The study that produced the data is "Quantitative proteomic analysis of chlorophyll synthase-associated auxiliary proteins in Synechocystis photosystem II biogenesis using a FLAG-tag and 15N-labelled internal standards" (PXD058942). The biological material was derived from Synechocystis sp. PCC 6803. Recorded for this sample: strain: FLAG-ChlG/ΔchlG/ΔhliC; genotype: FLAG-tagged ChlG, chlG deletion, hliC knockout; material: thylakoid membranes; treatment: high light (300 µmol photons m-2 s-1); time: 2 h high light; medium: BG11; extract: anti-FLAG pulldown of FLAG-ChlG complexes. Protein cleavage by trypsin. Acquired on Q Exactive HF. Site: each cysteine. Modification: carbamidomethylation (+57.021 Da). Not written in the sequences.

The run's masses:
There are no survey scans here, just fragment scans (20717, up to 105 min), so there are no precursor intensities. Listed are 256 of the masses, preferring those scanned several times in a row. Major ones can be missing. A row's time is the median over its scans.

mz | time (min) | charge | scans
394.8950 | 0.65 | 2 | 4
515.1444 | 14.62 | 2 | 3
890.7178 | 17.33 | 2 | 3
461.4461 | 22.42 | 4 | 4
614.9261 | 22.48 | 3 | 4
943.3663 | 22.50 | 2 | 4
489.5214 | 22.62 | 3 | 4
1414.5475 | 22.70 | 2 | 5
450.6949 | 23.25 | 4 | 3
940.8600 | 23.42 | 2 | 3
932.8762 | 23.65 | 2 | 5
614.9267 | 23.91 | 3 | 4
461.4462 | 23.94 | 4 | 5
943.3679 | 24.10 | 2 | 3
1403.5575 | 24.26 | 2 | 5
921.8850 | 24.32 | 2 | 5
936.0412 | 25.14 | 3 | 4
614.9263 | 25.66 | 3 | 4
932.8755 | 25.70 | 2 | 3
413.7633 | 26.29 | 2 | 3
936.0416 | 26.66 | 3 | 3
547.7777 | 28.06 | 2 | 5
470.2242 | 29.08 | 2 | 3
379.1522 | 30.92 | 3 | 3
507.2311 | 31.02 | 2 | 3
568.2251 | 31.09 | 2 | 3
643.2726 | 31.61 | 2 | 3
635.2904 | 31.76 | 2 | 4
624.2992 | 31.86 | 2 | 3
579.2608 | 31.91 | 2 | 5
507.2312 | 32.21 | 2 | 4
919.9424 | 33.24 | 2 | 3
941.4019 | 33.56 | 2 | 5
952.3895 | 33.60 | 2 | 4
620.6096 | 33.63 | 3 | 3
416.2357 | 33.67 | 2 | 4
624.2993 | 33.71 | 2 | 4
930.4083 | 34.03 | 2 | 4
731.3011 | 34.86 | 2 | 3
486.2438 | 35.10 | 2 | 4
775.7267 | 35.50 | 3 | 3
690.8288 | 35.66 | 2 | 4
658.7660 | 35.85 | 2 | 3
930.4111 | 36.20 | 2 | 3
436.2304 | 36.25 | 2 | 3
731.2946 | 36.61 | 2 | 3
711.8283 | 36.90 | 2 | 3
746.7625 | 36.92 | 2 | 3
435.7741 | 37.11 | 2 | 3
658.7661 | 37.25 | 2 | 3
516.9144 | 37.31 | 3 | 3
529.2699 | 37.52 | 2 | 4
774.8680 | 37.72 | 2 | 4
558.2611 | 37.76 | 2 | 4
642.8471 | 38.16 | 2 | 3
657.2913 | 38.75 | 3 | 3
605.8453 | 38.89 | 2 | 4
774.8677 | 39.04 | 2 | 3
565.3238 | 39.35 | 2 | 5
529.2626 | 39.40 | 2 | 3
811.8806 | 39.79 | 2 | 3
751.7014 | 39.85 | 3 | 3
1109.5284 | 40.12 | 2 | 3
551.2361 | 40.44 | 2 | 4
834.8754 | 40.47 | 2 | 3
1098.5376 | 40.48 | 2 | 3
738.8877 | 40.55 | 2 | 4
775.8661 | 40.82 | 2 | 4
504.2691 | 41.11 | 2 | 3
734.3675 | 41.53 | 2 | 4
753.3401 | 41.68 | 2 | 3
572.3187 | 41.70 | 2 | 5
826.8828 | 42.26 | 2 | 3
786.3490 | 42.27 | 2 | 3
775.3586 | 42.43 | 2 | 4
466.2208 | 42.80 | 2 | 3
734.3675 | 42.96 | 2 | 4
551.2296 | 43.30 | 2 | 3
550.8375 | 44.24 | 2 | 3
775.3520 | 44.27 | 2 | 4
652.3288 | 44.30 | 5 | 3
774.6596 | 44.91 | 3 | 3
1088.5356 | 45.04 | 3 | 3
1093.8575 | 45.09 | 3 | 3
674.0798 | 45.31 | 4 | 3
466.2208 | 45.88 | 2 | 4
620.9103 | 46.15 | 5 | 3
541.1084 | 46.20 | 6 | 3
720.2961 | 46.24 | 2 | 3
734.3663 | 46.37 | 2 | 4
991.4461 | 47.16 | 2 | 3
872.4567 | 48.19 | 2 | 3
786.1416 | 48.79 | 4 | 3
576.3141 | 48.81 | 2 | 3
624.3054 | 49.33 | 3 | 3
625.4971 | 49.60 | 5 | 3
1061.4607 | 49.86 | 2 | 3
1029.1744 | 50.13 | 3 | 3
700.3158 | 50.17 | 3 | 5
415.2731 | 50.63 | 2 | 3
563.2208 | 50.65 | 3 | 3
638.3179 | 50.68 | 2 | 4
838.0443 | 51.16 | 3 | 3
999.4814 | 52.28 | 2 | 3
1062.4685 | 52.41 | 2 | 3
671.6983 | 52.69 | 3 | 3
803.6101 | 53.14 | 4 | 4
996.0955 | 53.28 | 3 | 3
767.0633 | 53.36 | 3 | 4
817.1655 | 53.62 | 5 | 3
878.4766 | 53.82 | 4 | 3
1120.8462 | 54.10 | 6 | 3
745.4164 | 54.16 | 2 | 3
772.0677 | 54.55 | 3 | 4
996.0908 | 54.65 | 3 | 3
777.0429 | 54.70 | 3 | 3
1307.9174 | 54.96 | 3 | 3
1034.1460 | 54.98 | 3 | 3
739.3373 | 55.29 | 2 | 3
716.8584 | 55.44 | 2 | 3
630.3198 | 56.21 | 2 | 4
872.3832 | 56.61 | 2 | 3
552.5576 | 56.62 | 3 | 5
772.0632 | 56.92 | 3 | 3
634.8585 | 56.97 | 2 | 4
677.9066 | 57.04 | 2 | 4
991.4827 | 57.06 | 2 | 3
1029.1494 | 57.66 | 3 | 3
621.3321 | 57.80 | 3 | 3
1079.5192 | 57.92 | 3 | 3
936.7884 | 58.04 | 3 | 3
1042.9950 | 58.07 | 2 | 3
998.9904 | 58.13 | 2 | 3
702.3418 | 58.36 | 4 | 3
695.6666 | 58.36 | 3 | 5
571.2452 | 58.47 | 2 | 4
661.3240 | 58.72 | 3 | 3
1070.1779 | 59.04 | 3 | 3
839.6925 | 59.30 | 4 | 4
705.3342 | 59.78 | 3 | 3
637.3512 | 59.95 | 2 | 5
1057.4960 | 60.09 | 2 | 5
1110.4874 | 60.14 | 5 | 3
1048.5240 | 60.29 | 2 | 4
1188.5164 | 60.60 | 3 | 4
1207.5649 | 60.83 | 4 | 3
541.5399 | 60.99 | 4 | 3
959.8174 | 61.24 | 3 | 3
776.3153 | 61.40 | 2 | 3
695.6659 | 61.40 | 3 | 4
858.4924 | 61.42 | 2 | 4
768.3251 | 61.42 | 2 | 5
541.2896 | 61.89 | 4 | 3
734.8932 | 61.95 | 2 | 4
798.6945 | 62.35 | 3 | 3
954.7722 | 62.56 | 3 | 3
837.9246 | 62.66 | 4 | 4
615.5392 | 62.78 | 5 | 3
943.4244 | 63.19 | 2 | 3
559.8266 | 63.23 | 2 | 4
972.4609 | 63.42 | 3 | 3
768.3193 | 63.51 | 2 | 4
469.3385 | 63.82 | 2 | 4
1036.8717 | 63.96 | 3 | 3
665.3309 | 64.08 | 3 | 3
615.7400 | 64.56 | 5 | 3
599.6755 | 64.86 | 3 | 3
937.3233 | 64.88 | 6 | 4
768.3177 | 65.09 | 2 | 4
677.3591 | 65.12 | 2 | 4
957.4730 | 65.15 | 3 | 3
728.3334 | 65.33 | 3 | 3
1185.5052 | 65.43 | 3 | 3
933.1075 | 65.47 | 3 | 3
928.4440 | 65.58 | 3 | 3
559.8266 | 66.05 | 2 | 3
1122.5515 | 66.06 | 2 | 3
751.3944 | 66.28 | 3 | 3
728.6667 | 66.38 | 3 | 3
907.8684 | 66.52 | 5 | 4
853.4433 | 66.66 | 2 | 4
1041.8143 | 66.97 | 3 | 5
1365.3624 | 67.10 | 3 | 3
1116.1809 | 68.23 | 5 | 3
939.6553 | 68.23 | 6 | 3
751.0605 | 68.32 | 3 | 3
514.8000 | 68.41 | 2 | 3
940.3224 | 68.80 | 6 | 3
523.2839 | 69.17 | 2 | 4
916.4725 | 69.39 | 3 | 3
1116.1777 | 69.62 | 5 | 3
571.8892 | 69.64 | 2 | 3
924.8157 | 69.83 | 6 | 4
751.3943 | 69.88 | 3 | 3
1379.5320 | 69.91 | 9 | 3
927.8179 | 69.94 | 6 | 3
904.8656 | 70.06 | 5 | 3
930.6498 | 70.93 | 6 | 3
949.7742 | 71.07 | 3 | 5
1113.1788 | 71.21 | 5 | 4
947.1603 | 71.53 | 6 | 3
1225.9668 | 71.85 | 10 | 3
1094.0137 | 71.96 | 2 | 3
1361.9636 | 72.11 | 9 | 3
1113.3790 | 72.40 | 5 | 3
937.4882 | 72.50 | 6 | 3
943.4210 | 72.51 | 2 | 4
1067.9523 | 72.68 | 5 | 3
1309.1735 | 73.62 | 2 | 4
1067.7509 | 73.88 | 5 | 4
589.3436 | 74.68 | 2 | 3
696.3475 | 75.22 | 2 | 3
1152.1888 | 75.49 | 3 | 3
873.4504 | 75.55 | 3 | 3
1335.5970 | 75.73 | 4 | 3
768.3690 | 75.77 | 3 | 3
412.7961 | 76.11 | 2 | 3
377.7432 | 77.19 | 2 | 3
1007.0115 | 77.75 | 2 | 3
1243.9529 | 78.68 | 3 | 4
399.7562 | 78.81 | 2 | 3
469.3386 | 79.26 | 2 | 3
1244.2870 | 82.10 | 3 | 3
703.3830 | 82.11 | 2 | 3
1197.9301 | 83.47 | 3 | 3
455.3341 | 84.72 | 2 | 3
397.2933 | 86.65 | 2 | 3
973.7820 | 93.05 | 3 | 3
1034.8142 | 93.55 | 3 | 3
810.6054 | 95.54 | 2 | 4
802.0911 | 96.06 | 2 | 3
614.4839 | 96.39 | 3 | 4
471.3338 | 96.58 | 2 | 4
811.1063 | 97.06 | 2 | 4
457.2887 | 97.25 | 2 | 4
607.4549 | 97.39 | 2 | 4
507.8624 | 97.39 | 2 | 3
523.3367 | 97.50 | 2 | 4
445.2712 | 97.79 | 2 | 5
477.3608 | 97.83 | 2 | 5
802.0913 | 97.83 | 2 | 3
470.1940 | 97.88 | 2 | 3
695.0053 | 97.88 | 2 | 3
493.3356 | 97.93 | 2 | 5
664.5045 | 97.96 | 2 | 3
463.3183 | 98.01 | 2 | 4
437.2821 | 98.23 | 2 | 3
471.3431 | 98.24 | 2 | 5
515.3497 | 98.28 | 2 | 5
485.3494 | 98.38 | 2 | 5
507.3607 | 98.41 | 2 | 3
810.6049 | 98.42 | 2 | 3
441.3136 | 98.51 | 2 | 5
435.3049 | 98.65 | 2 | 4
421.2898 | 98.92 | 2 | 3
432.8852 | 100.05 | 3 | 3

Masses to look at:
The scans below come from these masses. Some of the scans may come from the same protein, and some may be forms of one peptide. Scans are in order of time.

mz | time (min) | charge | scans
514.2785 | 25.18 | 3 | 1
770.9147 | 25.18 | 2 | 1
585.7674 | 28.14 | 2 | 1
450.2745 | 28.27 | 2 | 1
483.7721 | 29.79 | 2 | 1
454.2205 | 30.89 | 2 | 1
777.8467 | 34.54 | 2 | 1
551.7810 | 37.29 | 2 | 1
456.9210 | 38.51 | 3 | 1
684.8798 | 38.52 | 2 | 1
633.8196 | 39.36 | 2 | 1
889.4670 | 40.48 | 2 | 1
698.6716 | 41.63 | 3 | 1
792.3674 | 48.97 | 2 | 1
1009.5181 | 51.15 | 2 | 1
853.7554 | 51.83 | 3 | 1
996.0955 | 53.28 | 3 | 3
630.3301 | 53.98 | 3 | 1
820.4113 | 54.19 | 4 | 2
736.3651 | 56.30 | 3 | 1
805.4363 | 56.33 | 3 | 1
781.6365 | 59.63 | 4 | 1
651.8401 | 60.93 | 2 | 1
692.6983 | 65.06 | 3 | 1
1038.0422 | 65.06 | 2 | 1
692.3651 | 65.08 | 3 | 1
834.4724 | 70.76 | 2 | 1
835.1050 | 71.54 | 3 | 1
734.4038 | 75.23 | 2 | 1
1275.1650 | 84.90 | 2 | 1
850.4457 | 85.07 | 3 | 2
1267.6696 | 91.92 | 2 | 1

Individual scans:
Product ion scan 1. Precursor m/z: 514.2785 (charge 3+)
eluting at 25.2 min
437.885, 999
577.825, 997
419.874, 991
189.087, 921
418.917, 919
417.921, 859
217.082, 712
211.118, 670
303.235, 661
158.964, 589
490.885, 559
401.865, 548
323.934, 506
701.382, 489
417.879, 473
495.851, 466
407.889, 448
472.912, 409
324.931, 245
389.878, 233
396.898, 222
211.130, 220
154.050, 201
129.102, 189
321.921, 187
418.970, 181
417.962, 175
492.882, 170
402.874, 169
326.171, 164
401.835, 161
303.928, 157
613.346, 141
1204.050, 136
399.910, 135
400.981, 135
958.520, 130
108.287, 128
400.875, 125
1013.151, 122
What each peak is: [(701.382, "y7"), (958.520, "y9 +EK"), (577.825, "y11++ +PV"), (613.346, "y12++ +A"), (217.082, "b2 +SE"), (129.102, "y1-H2O"), (189.087, "a2"), (326.171, "int(PVE)")]
Best match: SEVAPVEKPAPTTSK (very likely)
Protein: Sll1873 protein (sll1873, P74135)

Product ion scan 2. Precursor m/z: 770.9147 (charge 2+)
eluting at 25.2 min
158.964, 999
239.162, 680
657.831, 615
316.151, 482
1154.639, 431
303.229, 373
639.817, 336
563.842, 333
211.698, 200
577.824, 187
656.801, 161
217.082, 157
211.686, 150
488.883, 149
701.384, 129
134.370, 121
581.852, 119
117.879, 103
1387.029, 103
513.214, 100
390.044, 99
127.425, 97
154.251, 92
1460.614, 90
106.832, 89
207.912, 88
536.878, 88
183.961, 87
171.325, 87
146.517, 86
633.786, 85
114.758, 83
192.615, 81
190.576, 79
The same neutral mass as scan 1, at another charge and at about the same time. Shared peaks include that scan's b2, y7 and y11++.
What each peak is: [(701.384, "y7"), (1154.639, "y11"), (577.824, "y11++"), (217.082, "b2 +SE"), (316.151, "b3 +V")]
Best match: SEVAPVEKPAPTTSK (very likely)
Protein: Sll1873 protein (sll1873, P74135)

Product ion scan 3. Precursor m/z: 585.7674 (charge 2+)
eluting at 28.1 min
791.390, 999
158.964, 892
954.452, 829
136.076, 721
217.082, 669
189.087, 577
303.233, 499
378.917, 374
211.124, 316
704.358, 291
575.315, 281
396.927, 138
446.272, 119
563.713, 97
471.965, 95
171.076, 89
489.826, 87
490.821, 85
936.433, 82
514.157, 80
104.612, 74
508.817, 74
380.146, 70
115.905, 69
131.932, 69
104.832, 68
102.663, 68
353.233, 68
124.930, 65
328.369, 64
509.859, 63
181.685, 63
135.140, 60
What each peak is: [(446.272, "y4"), (575.315, "y5 +E"), (704.358, "y6 +E"), (791.390, "y7 +S"), (954.452, "y8 +Y"), (217.082, "b2 +SE"), (380.146, "b3 +Y"), (189.087, "a2"), (136.076, "imm(Y)")]
Best match: SEYSEEVATR (near certain)
Protein: ATP-dependent zinc metalloprotease FtsH 2 (ftsH2, Q55700)

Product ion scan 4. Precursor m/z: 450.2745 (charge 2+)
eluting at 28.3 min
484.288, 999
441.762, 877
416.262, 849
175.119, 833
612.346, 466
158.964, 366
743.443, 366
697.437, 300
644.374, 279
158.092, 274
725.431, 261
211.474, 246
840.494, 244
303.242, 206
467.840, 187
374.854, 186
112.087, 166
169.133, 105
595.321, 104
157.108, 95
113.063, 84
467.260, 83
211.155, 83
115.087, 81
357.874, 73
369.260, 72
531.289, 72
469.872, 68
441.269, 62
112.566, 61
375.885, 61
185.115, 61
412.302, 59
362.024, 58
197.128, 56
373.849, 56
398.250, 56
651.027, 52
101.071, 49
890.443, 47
What each peak is: [(175.119, "y1 +R"), (416.262, "y3 +QI"), (531.289, "y4 +D"), (644.374, "y5 +L"), (743.443, "y6 +V"), (369.260, "b3 +RVL"), (484.288, "b4 +D"), (612.346, "b5 +Q"), (725.431, "b6 +I"), (157.108, "y1-H2O"), (158.092, "y1-NH3"), (398.250, "y3-H2O"), (467.260, "b4-NH3"), (595.321, "b5-NH3"), (697.437, "a6"), (441.269, "precursor-H2O++"), (441.762, "precursor-NH3++"), (101.071, "imm(Q)"), (112.087, "imm(R-NH3)")]
Best match: RVLDQIR (near certain)
Protein: Large ribosomal subunit protein uL22 (rplV, P73315)

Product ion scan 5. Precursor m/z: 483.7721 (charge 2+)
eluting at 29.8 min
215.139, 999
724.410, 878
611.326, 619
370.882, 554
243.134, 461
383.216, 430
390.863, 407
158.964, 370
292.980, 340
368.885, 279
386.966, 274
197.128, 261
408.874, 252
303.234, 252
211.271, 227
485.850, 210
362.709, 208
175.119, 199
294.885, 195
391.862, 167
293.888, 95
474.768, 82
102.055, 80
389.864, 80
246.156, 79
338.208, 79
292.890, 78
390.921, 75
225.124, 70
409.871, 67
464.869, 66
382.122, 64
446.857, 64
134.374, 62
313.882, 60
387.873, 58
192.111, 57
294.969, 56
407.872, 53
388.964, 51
What each peak is: [(175.119, "y1 +R"), (246.156, "y2 +A"), (383.216, "y3 +H"), (611.326, "y5 +EV"), (724.410, "y6 +L"), (362.709, "y6++"), (243.134, "b2 +EI"), (225.124, "b2-H2O"), (338.208, "b3-H2O"), (102.055, "a1"), (215.139, "a2"), (474.768, "precursor-H2O++")]
Best match: EILEVHAR (very likely)
Protein: ATP-dependent zinc metalloprotease FtsH 2 (ftsH2, Q55700)

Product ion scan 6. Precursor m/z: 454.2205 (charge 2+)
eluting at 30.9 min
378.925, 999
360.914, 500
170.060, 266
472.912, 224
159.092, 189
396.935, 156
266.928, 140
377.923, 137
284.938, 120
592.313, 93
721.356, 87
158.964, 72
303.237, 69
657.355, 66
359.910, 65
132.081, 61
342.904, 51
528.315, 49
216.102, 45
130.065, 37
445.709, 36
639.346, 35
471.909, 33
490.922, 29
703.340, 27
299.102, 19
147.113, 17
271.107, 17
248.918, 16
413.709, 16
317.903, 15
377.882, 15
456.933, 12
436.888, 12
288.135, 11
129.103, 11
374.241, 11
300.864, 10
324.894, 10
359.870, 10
What each peak is: [(147.113, "y1 +K"), (374.241, "y3 +NI"), (592.313, "y5 +AM(ox)"), (721.356, "y6 +E"), (129.103, "y1-H2O"), (528.315, "y5-CH4SO"), (657.355, "y6-CH4SO"), (703.340, "y6-H2O"), (288.135, "a2"), (445.709, "precursor-NH3++"), (159.092, "imm(W)")]
Best match: WEAM(ox)NIK (very likely)
Protein: Small ribosomal subunit protein uS13 (rpsM, P73299)

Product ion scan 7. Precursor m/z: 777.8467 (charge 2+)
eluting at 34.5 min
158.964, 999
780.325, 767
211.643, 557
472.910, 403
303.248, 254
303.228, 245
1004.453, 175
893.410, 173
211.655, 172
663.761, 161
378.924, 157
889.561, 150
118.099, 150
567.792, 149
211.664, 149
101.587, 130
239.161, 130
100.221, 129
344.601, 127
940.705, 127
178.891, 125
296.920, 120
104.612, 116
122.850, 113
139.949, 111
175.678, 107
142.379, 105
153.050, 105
What each peak is: [(780.325, "y7"), (893.410, "y8 +L"), (1004.453, "y9-NH3")]
Best match: ATSGDTQLGGNDFDR at M+1 (toss-up)
Protein: Chaperone protein dnaK3 (dnaK3, P73098), if the peptide is right

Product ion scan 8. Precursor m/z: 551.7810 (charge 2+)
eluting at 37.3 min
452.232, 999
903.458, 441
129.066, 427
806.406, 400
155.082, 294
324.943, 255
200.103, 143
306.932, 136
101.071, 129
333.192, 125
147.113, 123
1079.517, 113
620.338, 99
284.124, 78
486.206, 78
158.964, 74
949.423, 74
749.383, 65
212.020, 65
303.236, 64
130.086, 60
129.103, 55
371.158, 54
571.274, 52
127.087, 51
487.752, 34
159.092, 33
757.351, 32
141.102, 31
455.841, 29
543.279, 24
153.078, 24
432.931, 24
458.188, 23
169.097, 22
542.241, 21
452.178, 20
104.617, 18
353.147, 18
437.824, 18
What each peak is: [(147.113, "y1 +K"), (333.192, "y2 +W"), (620.338, "y5 +SSI"), (749.383, "y6 +E"), (806.406, "y7 +G"), (903.458, "y8 +P"), (452.232, "y8++"), (487.752, "y9++ +A"), (129.066, "b2 +GA"), (200.103, "b3 +A"), (129.103, "y1-H2O"), (130.086, "y1-NH3"), (101.071, "a2"), (127.087, "int(PG-CO)"), (141.102, "int(AP-CO)"), (155.082, "int(PG)"), (169.097, "int(AP)"), (284.124, "int(PGE)"), (371.158, "int(PGES)"), (458.188, "int(PGESS)"), (571.274, "int(PGESSI)"), (159.092, "imm(W)")]
Best match: GAAPGESSIWK (near certain)
Protein: Chlorophyll a synthase (chlG, Q55145)

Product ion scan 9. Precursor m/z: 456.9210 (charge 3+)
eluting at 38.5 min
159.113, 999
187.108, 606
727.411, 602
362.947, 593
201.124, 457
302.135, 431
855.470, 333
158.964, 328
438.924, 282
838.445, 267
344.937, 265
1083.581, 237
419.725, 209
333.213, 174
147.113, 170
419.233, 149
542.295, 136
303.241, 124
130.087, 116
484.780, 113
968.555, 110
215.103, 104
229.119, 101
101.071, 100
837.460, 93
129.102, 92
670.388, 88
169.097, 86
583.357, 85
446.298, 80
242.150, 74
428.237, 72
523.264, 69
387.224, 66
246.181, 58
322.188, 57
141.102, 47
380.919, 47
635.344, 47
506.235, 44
What each peak is: [(147.113, "y1 +K"), (246.181, "y2 +V"), (333.213, "y3 +S"), (446.298, "y4 +L"), (583.357, "y5 +H"), (670.388, "y6 +S"), (727.411, "y7 +G"), (855.470, "y8 +Q"), (428.237, "y8++"), (968.555, "y9 +I"), (484.780, "y9++"), (1083.581, "y10 +D"), (542.295, "y10++"), (635.344, "y12++ +SV"), (187.108, "b2 +VS"), (129.102, "y1-H2O"), (130.087, "y1-NH3"), (837.460, "y8-H2O"), (838.445, "y8-NH3"), (419.233, "y8-H2O++"), (419.725, "y8-NH3++"), (169.097, "b2-H2O"), (159.113, "a2"), (201.124, "int(LS)"), (215.103, "int(VD)"), (229.119, "int(DI)"), (242.150, "int(IQ)"), (302.135, "int(SVD)"), (101.071, "imm(Q)")]
Best match: VSVDIQGSHLSVK (near certain)
Protein: Large ribosomal subunit protein uL6 (rplF, P73306)

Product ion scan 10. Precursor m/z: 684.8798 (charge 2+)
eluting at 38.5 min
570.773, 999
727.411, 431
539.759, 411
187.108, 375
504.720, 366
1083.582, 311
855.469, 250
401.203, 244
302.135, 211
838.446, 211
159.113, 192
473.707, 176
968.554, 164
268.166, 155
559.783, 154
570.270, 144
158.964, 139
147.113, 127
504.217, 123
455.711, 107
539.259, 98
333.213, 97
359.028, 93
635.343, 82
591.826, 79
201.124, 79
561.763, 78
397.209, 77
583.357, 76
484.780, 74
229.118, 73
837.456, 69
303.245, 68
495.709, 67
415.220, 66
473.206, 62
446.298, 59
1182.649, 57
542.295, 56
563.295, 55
The same neutral mass as scan 9, at another charge and at about the same time. Recurring here: that scan's y5, y7, y8, y9, y9++, y10, y10++ and y12++.
What each peak is: [(147.113, "y1 +K"), (333.213, "y3 +SV"), (446.298, "y4 +L"), (583.357, "y5 +H"), (727.411, "y7 +GS"), (855.469, "y8 +Q"), (968.554, "y9 +I"), (484.780, "y9++"), (1083.582, "y10 +D"), (542.295, "y10++"), (1182.649, "y11 +V"), (591.826, "y11++"), (635.343, "y12++ +S"), (187.108, "b2 +VS"), (401.203, "b4 +VD"), (837.456, "y8-H2O"), (838.446, "y8-NH3"), (268.166, "b3-H2O"), (159.113, "a2"), (201.124, "int(LS)"), (229.118, "int(DI)"), (302.135, "int(SVD)"), (415.220, "int(SVDI)")]
Best match: VSVDIQGSHLSVK (near certain)
Protein: Large ribosomal subunit protein uL6 (rplF, P73306)

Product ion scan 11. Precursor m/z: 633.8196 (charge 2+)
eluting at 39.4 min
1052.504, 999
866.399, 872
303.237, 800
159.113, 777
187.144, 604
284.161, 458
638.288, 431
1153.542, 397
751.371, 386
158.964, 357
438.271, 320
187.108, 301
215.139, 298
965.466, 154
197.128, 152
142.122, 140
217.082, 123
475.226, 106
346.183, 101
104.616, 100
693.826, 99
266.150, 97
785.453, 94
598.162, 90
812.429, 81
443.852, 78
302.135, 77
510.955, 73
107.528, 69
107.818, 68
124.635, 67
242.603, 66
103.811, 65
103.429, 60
What each peak is: [(346.183, "y3 +NGR"), (475.226, "y4 +E"), (638.288, "y5 +Y"), (751.371, "y6 +L"), (866.399, "y7 +D"), (965.466, "y8 +V"), (1052.504, "y9 +S"), (1153.542, "y10 +T"), (215.139, "b2 +IT"), (197.128, "b2-H2O"), (284.161, "b3-H2O"), (187.144, "a2"), (159.113, "int(SV-CO)"), (187.108, "int(SV)"), (302.135, "int(SVD)")]
Best match: ITSVDLYENGR (near certain)
Protein: ATP-dependent zinc metalloprotease FtsH 2 (ftsH2, Q55700)

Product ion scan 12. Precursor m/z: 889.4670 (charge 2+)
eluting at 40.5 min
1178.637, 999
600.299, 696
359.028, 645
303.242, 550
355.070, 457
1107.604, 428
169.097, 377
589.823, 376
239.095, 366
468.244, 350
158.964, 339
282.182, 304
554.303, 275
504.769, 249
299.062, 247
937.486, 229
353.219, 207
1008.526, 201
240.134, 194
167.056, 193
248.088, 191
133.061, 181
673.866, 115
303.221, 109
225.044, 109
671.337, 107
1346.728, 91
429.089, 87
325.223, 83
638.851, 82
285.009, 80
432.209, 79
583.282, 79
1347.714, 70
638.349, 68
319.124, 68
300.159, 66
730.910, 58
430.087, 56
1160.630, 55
What each peak is: [(133.061, "y1 +N"), (248.088, "y2 +D"), (319.124, "y3 +A"), (432.209, "y4 +L"), (600.299, "y6 +PA"), (671.337, "y7 +A"), (937.486, "b8"), (1008.526, "b9 +A"), (504.769, "b9++"), (1107.604, "b10 +V"), (554.303, "b10++"), (1178.637, "b11 +A"), (589.823, "b11++"), (638.349, "b12++ +P"), (1346.728, "b13 +A"), (673.866, "b13++"), (1160.630, "b11-H2O"), (169.097, "int(AP)"), (240.134, "int(APA)"), (282.182, "int(PAL)"), (353.219, "int(APAL)"), (468.244, "int(PALAD)"), (638.851, "b12++ isotope")]
Best match: KPTCHITVAVAPALADN (near certain)
Protein: Large ribosomal subunit protein uL22 (rplV, P73315)

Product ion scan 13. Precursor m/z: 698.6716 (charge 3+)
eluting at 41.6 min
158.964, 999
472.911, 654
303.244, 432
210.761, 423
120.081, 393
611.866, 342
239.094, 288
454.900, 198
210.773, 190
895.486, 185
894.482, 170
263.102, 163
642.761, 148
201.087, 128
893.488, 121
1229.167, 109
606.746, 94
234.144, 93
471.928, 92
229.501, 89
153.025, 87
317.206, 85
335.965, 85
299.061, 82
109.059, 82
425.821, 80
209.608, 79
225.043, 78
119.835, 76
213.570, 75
What each peak is: [(234.144, "y2 +SK"), (611.866, "y11++"), (263.102, "b2 +FD"), (120.081, "imm(F)")]
Best match: FDEM(ox)M(ox)ADAPNRLPLVQSK (toss-up)
Protein: Small ribosomal subunit protein bS1B (rps1b, P74142), if the peptide is right

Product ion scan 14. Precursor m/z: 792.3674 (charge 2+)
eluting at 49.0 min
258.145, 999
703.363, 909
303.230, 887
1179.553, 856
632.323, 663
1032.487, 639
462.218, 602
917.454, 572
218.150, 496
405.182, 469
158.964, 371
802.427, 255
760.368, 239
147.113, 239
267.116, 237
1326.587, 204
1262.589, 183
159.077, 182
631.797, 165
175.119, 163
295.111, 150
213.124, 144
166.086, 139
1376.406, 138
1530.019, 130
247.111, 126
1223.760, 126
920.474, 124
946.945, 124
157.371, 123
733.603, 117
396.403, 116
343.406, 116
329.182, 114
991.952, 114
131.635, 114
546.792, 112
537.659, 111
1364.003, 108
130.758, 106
What each peak is: [(147.113, "y1 +K"), (218.150, "y2 +A"), (462.218, "y4 +DE"), (632.323, "y6 +GI"), (703.363, "y7 +A"), (802.427, "y8 +V"), (917.454, "y9 +D"), (1032.487, "y10 +D"), (1179.553, "y11 +F"), (1326.587, "y12 +M(ox)"), (159.077, "b2 +TG"), (258.145, "b3 +V"), (405.182, "b4 +M(ox)"), (329.182, "y3-H2O"), (1262.589, "y12-CH4SO"), (760.368, "precursor-CH4SO++"), (247.111, "int(VM(ox))"), (267.116, "int(M(ox)F-CO)"), (295.111, "int(M(ox)F)")]
Best match: TGVM(ox)FDDVAGIDEAK (near certain)
Protein: ATP-dependent zinc metalloprotease FtsH 2 (ftsH2, Q55700)

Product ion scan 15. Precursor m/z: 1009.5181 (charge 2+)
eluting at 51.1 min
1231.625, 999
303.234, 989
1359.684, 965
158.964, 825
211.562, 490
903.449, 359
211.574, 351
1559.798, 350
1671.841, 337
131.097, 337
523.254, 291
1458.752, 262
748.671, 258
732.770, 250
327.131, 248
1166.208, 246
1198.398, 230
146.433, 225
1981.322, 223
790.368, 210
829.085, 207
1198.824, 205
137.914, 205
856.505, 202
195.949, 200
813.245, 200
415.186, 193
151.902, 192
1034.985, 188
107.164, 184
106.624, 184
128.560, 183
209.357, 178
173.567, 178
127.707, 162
What each peak is: [(790.368, "y7"), (903.449, "y8 +L"), (1231.625, "y12"), (1359.684, "y13 +Q"), (1458.752, "y14 +V"), (1559.798, "y15 +T"), (327.131, "b3-H2O")]
Best match: EQSITVQGASILSEGEVNR at M+1 (very likely)
Protein: Chaperone protein dnaK3 (dnaK3, P73098)

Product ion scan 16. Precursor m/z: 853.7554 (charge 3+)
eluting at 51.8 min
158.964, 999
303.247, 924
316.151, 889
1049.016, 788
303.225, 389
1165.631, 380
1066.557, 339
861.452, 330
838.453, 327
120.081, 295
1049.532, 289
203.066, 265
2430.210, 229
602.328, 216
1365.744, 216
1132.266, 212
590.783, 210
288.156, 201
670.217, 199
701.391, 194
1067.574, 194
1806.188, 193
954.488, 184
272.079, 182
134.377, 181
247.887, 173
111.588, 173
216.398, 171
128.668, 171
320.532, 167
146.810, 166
What each peak is: [(602.328, "y5"), (701.391, "y6 +V"), (838.453, "y7 +H"), (1066.557, "y9 +EV"), (1165.631, "y10 +V"), (1365.744, "y12 +TV"), (861.452, "y15++ +NNQ"), (954.488, "y17++ +GE"), (203.066, "b2 +SD"), (316.151, "b3 +I"), (1049.532, "y9-NH3"), (288.156, "a3"), (120.081, "imm(F)")]
Best match: SDIFSTGENNQTVVEVHVLQGER at M+1 (very likely)
Protein: Chaperone protein dnaK3 (dnaK3, P73098)

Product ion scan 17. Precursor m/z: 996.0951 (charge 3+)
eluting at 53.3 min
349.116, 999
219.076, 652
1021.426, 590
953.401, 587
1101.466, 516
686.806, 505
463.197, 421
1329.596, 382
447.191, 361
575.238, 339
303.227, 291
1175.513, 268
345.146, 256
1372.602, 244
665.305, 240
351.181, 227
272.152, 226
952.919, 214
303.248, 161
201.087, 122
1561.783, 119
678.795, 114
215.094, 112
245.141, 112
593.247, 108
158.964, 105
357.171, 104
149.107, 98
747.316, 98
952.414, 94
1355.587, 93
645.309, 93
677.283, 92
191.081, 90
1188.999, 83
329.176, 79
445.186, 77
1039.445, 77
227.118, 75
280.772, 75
What each peak is: [(1101.466, "y17++"), (1561.783, "y12-NH3")]
Best match: TFTGDFDDDDDYYNRRPAPRDDYR at M+1 (toss-up)
Protein: Chaperone protein dnaK3 (dnaK3, P73098), if the peptide is right

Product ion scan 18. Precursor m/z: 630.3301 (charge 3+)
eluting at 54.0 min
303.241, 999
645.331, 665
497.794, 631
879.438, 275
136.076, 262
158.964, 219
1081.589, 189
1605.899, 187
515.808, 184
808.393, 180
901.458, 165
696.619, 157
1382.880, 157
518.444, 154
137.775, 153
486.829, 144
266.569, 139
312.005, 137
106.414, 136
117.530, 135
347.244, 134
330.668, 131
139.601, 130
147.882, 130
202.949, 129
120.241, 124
What each peak is: [(645.331, "y6"), (808.393, "y7 +Y"), (879.438, "y8 +A"), (1081.589, "b11"), (136.076, "imm(Y)")]
Best match: IINEPTAASLAYGLDQGR (toss-up)
Protein: Chaperone protein dnaK3 (dnaK3, P73098), if the peptide is right

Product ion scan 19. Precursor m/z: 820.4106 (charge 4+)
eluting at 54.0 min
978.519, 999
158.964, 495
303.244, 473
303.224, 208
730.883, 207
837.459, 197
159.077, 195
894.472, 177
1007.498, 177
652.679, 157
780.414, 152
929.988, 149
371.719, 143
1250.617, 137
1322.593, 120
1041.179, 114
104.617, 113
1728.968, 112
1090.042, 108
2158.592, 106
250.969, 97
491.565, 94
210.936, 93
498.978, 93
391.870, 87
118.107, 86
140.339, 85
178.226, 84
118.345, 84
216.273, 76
What each peak is: [(371.719, "y7++"), (730.883, "y14++"), (780.414, "y15++ +V"), (894.472, "y17++ +DL"), (929.988, "y18++ +A"), (978.519, "y19++ +P"), (652.679, "y19+++"), (1007.498, "y29+++"), (159.077, "b2 +SA"), (1322.593, "b13")]
Best match: SAVANAEHNEGLEPADLVVSQAFADGGPSLRR at M+1 (very likely)
Protein: Large ribosomal subunit protein uL22 (rplV, P73315)

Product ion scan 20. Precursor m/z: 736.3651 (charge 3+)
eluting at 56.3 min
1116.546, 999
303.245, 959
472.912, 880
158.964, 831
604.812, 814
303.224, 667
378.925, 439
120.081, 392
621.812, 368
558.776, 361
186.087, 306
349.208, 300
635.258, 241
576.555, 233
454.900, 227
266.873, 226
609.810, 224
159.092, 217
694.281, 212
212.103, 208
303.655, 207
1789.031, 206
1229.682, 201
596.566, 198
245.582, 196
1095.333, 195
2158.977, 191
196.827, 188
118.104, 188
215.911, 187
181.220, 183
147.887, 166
What each peak is: [(349.208, "y3 +TTK"), (1116.546, "y10"), (558.776, "y10++"), (186.087, "b2 +GQ"), (120.081, "imm(F)"), (159.092, "imm(W)")]
Best match: GQAQGLTWFTPNEEQGLTTK at M+1 (toss-up)
Protein: ATP-dependent zinc metalloprotease FtsH 2 (ftsH2, Q55700), if the peptide is right

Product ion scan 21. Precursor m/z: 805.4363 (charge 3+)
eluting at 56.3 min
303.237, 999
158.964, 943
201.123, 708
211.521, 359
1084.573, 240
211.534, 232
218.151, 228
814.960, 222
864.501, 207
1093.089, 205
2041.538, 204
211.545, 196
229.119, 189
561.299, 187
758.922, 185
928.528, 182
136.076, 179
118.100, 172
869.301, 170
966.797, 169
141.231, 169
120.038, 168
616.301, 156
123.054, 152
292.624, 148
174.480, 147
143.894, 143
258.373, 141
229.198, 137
What each peak is: [(218.151, "y2 +AK"), (561.299, "y6"), (814.960, "y16++"), (864.501, "y17++ +V"), (928.528, "y18++ +Q"), (1093.089, "y21++ +NNT"), (229.119, "b2 +VE"), (1084.573, "b10"), (201.123, "a2")]
Best match: VENNTQVIVSGIDKELLGNTAAK at M+1 (very likely)
Protein: Large ribosomal subunit protein uL6 (rplF, P73306)

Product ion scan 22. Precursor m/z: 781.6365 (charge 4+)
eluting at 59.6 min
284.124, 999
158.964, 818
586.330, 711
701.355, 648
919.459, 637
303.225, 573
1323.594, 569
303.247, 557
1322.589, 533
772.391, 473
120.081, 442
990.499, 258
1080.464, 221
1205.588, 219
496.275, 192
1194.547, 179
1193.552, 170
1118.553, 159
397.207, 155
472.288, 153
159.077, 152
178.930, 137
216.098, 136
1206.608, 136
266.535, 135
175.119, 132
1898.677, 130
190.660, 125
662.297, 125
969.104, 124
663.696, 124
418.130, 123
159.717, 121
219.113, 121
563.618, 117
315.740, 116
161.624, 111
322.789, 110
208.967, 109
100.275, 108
What each peak is: [(175.119, "y1 +R"), (472.288, "y4 +PSL"), (586.330, "y6 +GG"), (701.355, "y7 +D"), (772.391, "y8 +A"), (919.459, "y9 +F"), (990.499, "y10 +A"), (1118.553, "y11 +Q"), (1205.588, "y12 +S"), (159.077, "b2 +SA"), (1080.464, "b11"), (1193.552, "b12 +L"), (1322.589, "b13 +E"), (216.098, "int(SQ)"), (219.113, "int(AF)"), (284.124, "int(PAD)"), (397.207, "int(GLEP)"), (496.275, "int(PADLV)"), (120.081, "imm(F)"), (1194.547, "b12 isotope"), (1323.594, "b13 isotope")]
Best match: SAVANAEHNEGLEPADLVVSQAFADGGPSLR at M+2 (very likely)
Protein: Large ribosomal subunit protein uL22 (rplV, P73315)

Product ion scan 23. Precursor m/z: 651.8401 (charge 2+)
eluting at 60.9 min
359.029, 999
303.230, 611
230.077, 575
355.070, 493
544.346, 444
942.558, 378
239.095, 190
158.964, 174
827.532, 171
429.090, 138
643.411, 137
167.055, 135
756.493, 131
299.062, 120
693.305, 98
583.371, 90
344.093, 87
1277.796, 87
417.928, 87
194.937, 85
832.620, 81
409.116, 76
What each peak is: [(544.346, "y5"), (643.411, "y6 +V"), (756.493, "y7 +L"), (827.532, "y8 +A"), (942.558, "y9 +D"), (230.077, "b2 +DN"), (344.093, "b3-NH3")]
Best match: DNMDALVGQVLK (near certain)
Protein: Small ribosomal subunit protein bS1B (rps1b, P74142)

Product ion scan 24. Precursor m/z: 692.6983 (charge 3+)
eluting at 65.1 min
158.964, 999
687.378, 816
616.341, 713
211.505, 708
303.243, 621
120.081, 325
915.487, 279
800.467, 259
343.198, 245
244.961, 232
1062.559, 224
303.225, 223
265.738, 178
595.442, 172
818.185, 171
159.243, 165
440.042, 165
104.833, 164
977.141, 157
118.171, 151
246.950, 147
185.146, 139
What each peak is: [(616.341, "y5"), (687.378, "y6 +A"), (800.467, "y7 +I"), (915.487, "y8 +D"), (1062.559, "y9 +F"), (343.198, "b4"), (120.081, "imm(F)")]
Best match: ISAAINSEQVFDIAAQEIR at M+1 (very likely)
Protein: Putative methyl-accepting chemotaxis protein sll0041 (sll0041, Q55445)

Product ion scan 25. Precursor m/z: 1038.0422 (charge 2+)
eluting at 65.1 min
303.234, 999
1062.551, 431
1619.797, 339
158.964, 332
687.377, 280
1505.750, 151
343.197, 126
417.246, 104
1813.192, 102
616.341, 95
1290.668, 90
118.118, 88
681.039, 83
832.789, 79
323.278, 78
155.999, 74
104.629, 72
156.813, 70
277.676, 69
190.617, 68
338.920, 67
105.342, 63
What each peak is: [(417.246, "y3 +EIR"), (616.341, "y5 +AQ"), (687.377, "y6 +A"), (1062.551, "y9 +FDI"), (1505.750, "y13"), (1619.797, "y14 +N"), (343.197, "b4")]
Best match: ISAAINSEQVFDIAAQEIR (very likely)
Protein: Putative methyl-accepting chemotaxis protein sll0041 (sll0041, Q55445)

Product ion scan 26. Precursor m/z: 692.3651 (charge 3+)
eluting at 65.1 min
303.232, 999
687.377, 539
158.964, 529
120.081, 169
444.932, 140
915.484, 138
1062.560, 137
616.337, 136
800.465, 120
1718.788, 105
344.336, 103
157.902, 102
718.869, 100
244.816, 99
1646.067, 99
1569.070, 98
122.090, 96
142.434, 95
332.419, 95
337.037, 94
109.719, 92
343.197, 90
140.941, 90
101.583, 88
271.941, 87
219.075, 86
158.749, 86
The same neutral mass as scan 25, at another charge and at about the same time. Shared peaks include scan 25's b4, y5, y6 and y9.
What each peak is: [(616.337, "y5"), (687.377, "y6 +A"), (800.465, "y7 +I"), (915.484, "y8 +D"), (1062.560, "y9 +F"), (343.197, "b4"), (120.081, "imm(F)")]
Best match: ISAAINSEQVFDIAAQEIR (very likely)
Protein: Putative methyl-accepting chemotaxis protein sll0041 (sll0041, Q55445)

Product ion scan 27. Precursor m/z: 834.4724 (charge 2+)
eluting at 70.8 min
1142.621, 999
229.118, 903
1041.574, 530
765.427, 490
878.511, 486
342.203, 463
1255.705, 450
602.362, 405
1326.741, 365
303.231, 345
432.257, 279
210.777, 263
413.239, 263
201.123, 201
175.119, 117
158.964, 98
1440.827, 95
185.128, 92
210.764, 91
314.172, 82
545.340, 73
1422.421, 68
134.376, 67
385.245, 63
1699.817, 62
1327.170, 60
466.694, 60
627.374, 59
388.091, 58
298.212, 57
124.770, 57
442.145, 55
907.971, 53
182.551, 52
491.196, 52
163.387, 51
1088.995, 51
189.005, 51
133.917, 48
What each peak is: [(175.119, "y1 +R"), (432.257, "y4 +GLS"), (545.340, "y5 +I"), (602.362, "y6 +G"), (765.427, "y7 +Y"), (878.511, "y8 +L"), (1041.574, "y9 +Y"), (1142.621, "y10 +T"), (1255.705, "y11 +L"), (1326.741, "y12 +A"), (229.118, "b2 +VE"), (342.203, "b3 +I"), (413.239, "b4 +A"), (627.374, "b6 +LT"), (201.123, "a2"), (385.245, "a4"), (185.128, "int(IA)"), (298.212, "int(IAL)"), (314.172, "int(EIA)")]
Best match: VEIALTYLYGIGLSR (near certain)
Protein: Small ribosomal subunit protein uS13 (rpsM, P73299)

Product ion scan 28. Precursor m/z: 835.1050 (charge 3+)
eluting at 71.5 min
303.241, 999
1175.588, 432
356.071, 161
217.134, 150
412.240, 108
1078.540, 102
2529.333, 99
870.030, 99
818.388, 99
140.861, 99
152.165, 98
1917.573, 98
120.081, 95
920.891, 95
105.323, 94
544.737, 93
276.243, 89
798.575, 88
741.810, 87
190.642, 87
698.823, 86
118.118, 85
What each peak is: [(818.388, "y8"), (1078.540, "y10 +FI"), (1175.588, "y11 +P"), (120.081, "imm(F)")]
Best match: IELSGVGTTEINLPFITATEDGPK at M+1 (toss-up)
Protein: Chaperone protein dnaK3 (dnaK3, P73098), if the peptide is right

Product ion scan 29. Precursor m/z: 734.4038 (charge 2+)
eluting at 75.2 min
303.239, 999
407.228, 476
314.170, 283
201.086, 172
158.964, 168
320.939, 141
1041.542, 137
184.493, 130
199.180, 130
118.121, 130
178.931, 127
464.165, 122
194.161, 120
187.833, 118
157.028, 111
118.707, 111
What each peak is: [(407.228, "y3 +PYK"), (201.086, "b2 +EA"), (314.170, "b3 +L")]
Best match: EALIILEFMPYK at M+1 (toss-up)
Protein: Large ribosomal subunit protein uL22 (rplV, P73315), if the peptide is right

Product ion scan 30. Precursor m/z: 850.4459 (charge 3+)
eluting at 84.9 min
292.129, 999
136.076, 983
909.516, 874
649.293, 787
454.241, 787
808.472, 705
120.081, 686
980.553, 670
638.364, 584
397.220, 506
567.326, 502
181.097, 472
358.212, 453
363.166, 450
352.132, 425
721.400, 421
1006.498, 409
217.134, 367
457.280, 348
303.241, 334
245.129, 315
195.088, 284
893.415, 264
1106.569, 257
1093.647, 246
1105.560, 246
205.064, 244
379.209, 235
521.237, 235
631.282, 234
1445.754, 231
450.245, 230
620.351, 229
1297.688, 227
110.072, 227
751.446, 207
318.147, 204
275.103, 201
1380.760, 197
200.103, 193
What each peak is: [(397.220, "y4"), (454.241, "y5 +G"), (567.326, "y6 +L"), (638.364, "y7 +A"), (751.446, "y8 +L"), (808.472, "y9 +G"), (909.516, "y10 +T"), (980.553, "y11 +A"), (1093.647, "y12 +L"), (1297.688, "y14 +GM(ox)"), (292.129, "b2 +YQ"), (363.166, "b3 +A"), (521.237, "b5 +SA"), (649.293, "b6 +Q"), (893.415, "b8 +PF"), (1006.498, "b9 +L"), (1105.560, "b10 +V"), (379.209, "y4-H2O"), (1380.760, "y15-CH4SO"), (275.103, "b2-NH3"), (631.282, "b6-H2O"), (195.088, "int(GH)"), (200.103, "int(QA)"), (205.064, "int(GM(ox))"), (217.134, "int(PF-CO)"), (245.129, "int(PF)"), (318.147, "int(GM(ox)L)"), (352.132, "int(FGM(ox))"), (358.212, "int(PFL)"), (457.280, "int(PFLV)"), (110.072, "imm(H)"), (120.081, "imm(F)"), (136.076, "imm(Y)"), (1106.569, "b10 isotope")]
Best match: YQASAQPFLVFGM(ox)LATGLALGHAGI (near certain)
Protein: Chlorophyll a synthase (chlG, Q55145)

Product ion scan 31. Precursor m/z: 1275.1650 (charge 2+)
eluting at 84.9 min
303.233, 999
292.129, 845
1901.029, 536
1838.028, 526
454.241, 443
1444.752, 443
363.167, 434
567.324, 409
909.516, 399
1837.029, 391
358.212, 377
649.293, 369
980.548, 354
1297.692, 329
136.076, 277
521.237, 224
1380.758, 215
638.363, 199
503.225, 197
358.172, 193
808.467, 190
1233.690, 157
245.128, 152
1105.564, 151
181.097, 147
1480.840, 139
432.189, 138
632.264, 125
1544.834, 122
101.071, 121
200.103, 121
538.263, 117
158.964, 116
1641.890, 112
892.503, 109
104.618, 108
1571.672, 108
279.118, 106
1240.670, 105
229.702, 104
The same neutral mass as scan 30, in a different charge state and at about the same time. The peaks in common include scan 30's b10, y5, y6, y7, y9, y10, y11 and y14.
What each peak is: [(454.241, "y5"), (567.324, "y6 +L"), (638.363, "y7 +A"), (808.467, "y9 +GL"), (909.516, "y10 +T"), (980.548, "y11 +A"), (1240.670, "y13 +M(ox)L"), (1297.692, "y14 +G"), (1444.752, "y15 +F"), (1901.029, "y19"), (292.129, "b2 +YQ"), (363.167, "b3 +A"), (521.237, "b5 +SA"), (649.293, "b6 +Q"), (1105.564, "b10"), (1233.690, "y14-CH4SO"), (1380.758, "y15-CH4SO"), (1837.029, "y19-CH4SO"), (432.189, "b4-H2O"), (503.225, "b5-H2O"), (632.264, "b6-NH3"), (200.103, "int(QA)"), (245.128, "int(PF)"), (358.172, "int(QASA)"), (358.212, "int(PFL)"), (101.071, "imm(Q)"), (136.076, "imm(Y)"), (1838.028, "y19-CH4SO isotope")]
Best match: YQASAQPFLVFGM(ox)LATGLALGHAGI (near certain)
Protein: Chlorophyll a synthase (chlG, Q55145)

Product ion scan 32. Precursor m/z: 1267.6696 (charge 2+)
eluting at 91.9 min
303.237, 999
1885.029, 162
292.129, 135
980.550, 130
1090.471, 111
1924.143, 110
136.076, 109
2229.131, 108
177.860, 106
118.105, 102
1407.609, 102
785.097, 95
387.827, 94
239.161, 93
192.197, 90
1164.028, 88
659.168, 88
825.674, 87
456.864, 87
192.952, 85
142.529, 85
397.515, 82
What each peak is: [(980.550, "y11"), (1885.029, "y19"), (292.129, "b2 +YQ"), (136.076, "imm(Y)")]
Best match: YQASAQPFLVFGMLATGLALGHAGI at M+1 (toss-up)
Protein: Chlorophyll a synthase (chlG, Q55145), if the peptide is right

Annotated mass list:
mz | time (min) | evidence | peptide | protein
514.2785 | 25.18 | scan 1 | SEVAPVEKPAPTTSK | Sll1873 protein (P74135)
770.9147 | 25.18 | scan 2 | SEVAPVEKPAPTTSK | Sll1873 protein (P74135)
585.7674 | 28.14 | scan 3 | SEYSEEVATR | ftsH2
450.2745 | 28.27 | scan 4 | RVLDQIR | rplV
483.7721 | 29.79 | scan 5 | EILEVHAR | ftsH2
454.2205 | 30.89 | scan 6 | WEAM(ox)NIK | rpsM
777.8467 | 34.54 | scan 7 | ATSGDTQLGGNDFDR at M+1 (uncertain) | dnaK3, if the peptide is right
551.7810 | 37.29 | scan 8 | GAAPGESSIWK | chlG
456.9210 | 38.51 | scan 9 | VSVDIQGSHLSVK | rplF
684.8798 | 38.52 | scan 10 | VSVDIQGSHLSVK | rplF
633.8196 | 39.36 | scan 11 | ITSVDLYENGR | ftsH2
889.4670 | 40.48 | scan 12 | KPTCHITVAVAPALADN | rplV
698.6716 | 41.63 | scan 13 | FDEM(ox)M(ox)ADAPNRLPLVQSK (uncertain) | rps1b, if the peptide is right
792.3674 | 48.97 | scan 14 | TGVM(ox)FDDVAGIDEAK | ftsH2
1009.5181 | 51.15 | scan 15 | EQSITVQGASILSEGEVNR at M+1 | dnaK3
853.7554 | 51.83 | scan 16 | SDIFSTGENNQTVVEVHVLQGER at M+1 | dnaK3
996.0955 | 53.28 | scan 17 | TFTGDFDDDDDYYNRRPAPRDDYR at M+1 (only a guess) | dnaK3, if the peptide is right
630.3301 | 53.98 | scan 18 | IINEPTAASLAYGLDQGR (uncertain) | dnaK3, if the peptide is right
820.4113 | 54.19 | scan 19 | SAVANAEHNEGLEPADLVVSQAFADGGPSLRR at M+1 | rplV
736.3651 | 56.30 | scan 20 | GQAQGLTWFTPNEEQGLTTK at M+1 (uncertain) | ftsH2, if the peptide is right
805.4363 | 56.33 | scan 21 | VENNTQVIVSGIDKELLGNTAAK at M+1 | rplF
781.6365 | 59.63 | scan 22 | SAVANAEHNEGLEPADLVVSQAFADGGPSLR at M+2 | rplV
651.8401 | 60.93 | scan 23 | DNMDALVGQVLK | rps1b
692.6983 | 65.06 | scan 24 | ISAAINSEQVFDIAAQEIR at M+1 | sll0041
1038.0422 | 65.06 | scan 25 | ISAAINSEQVFDIAAQEIR | sll0041
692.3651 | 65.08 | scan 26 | ISAAINSEQVFDIAAQEIR | sll0041
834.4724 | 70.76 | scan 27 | VEIALTYLYGIGLSR | rpsM
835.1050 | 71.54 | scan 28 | IELSGVGTTEINLPFITATEDGPK at M+1 (uncertain) | dnaK3, if the peptide is right
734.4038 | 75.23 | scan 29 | EALIILEFMPYK at M+1 (only a guess) | rplV, if the peptide is right
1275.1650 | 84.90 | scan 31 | YQASAQPFLVFGM(ox)LATGLALGHAGI | chlG
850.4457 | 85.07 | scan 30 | YQASAQPFLVFGM(ox)LATGLALGHAGI | chlG
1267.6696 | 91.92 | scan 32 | YQASAQPFLVFGMLATGLALGHAGI at M+1 (uncertain) | chlG, if the peptide is right

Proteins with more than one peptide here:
- Scans 3, 5, 11 and 14: 4 peptides of ATP-dependent zinc metalloprotease FtsH 2 (ftsH2, Q55700). These scans cover residues 57-67, 167-181, 349-356 and 553-562 of its 627 residues. Scan 20 may belong here too.
- Scans 4, 12, 19 and 22: 4 peptides of Large ribosomal subunit protein uL22 (rplV, P73315). These scans cover residues 26-32, 60-91 and 105-121 of its 121 residues. Scan 29 may belong here too.
- Scans 6 and 27: 2 peptides of Small ribosomal subunit protein uS13 (rpsM, P73299). These scans cover residues 15-29 and 73-79 of its 127 residues.
- Scans 8, 30 and 31: 2 peptides of Chlorophyll a synthase (chlG, Q55145). These scans cover residues 22-32 and 300-324 of its 324 residues. Scan 32 may belong here too.
- Scans 9, 10 and 21: 2 peptides of Large ribosomal subunit protein uL6 (rplF, P73306). These scans cover residues 15-27 and 125-147 of its 179 residues.
- Scans 15 and 16: 2 peptides of Chaperone protein dnaK3 (dnaK3, P73098). These scans cover residues 418-440 and 491-509 of its 771 residues. Scans 7, 17, 18 and 28 may belong here too.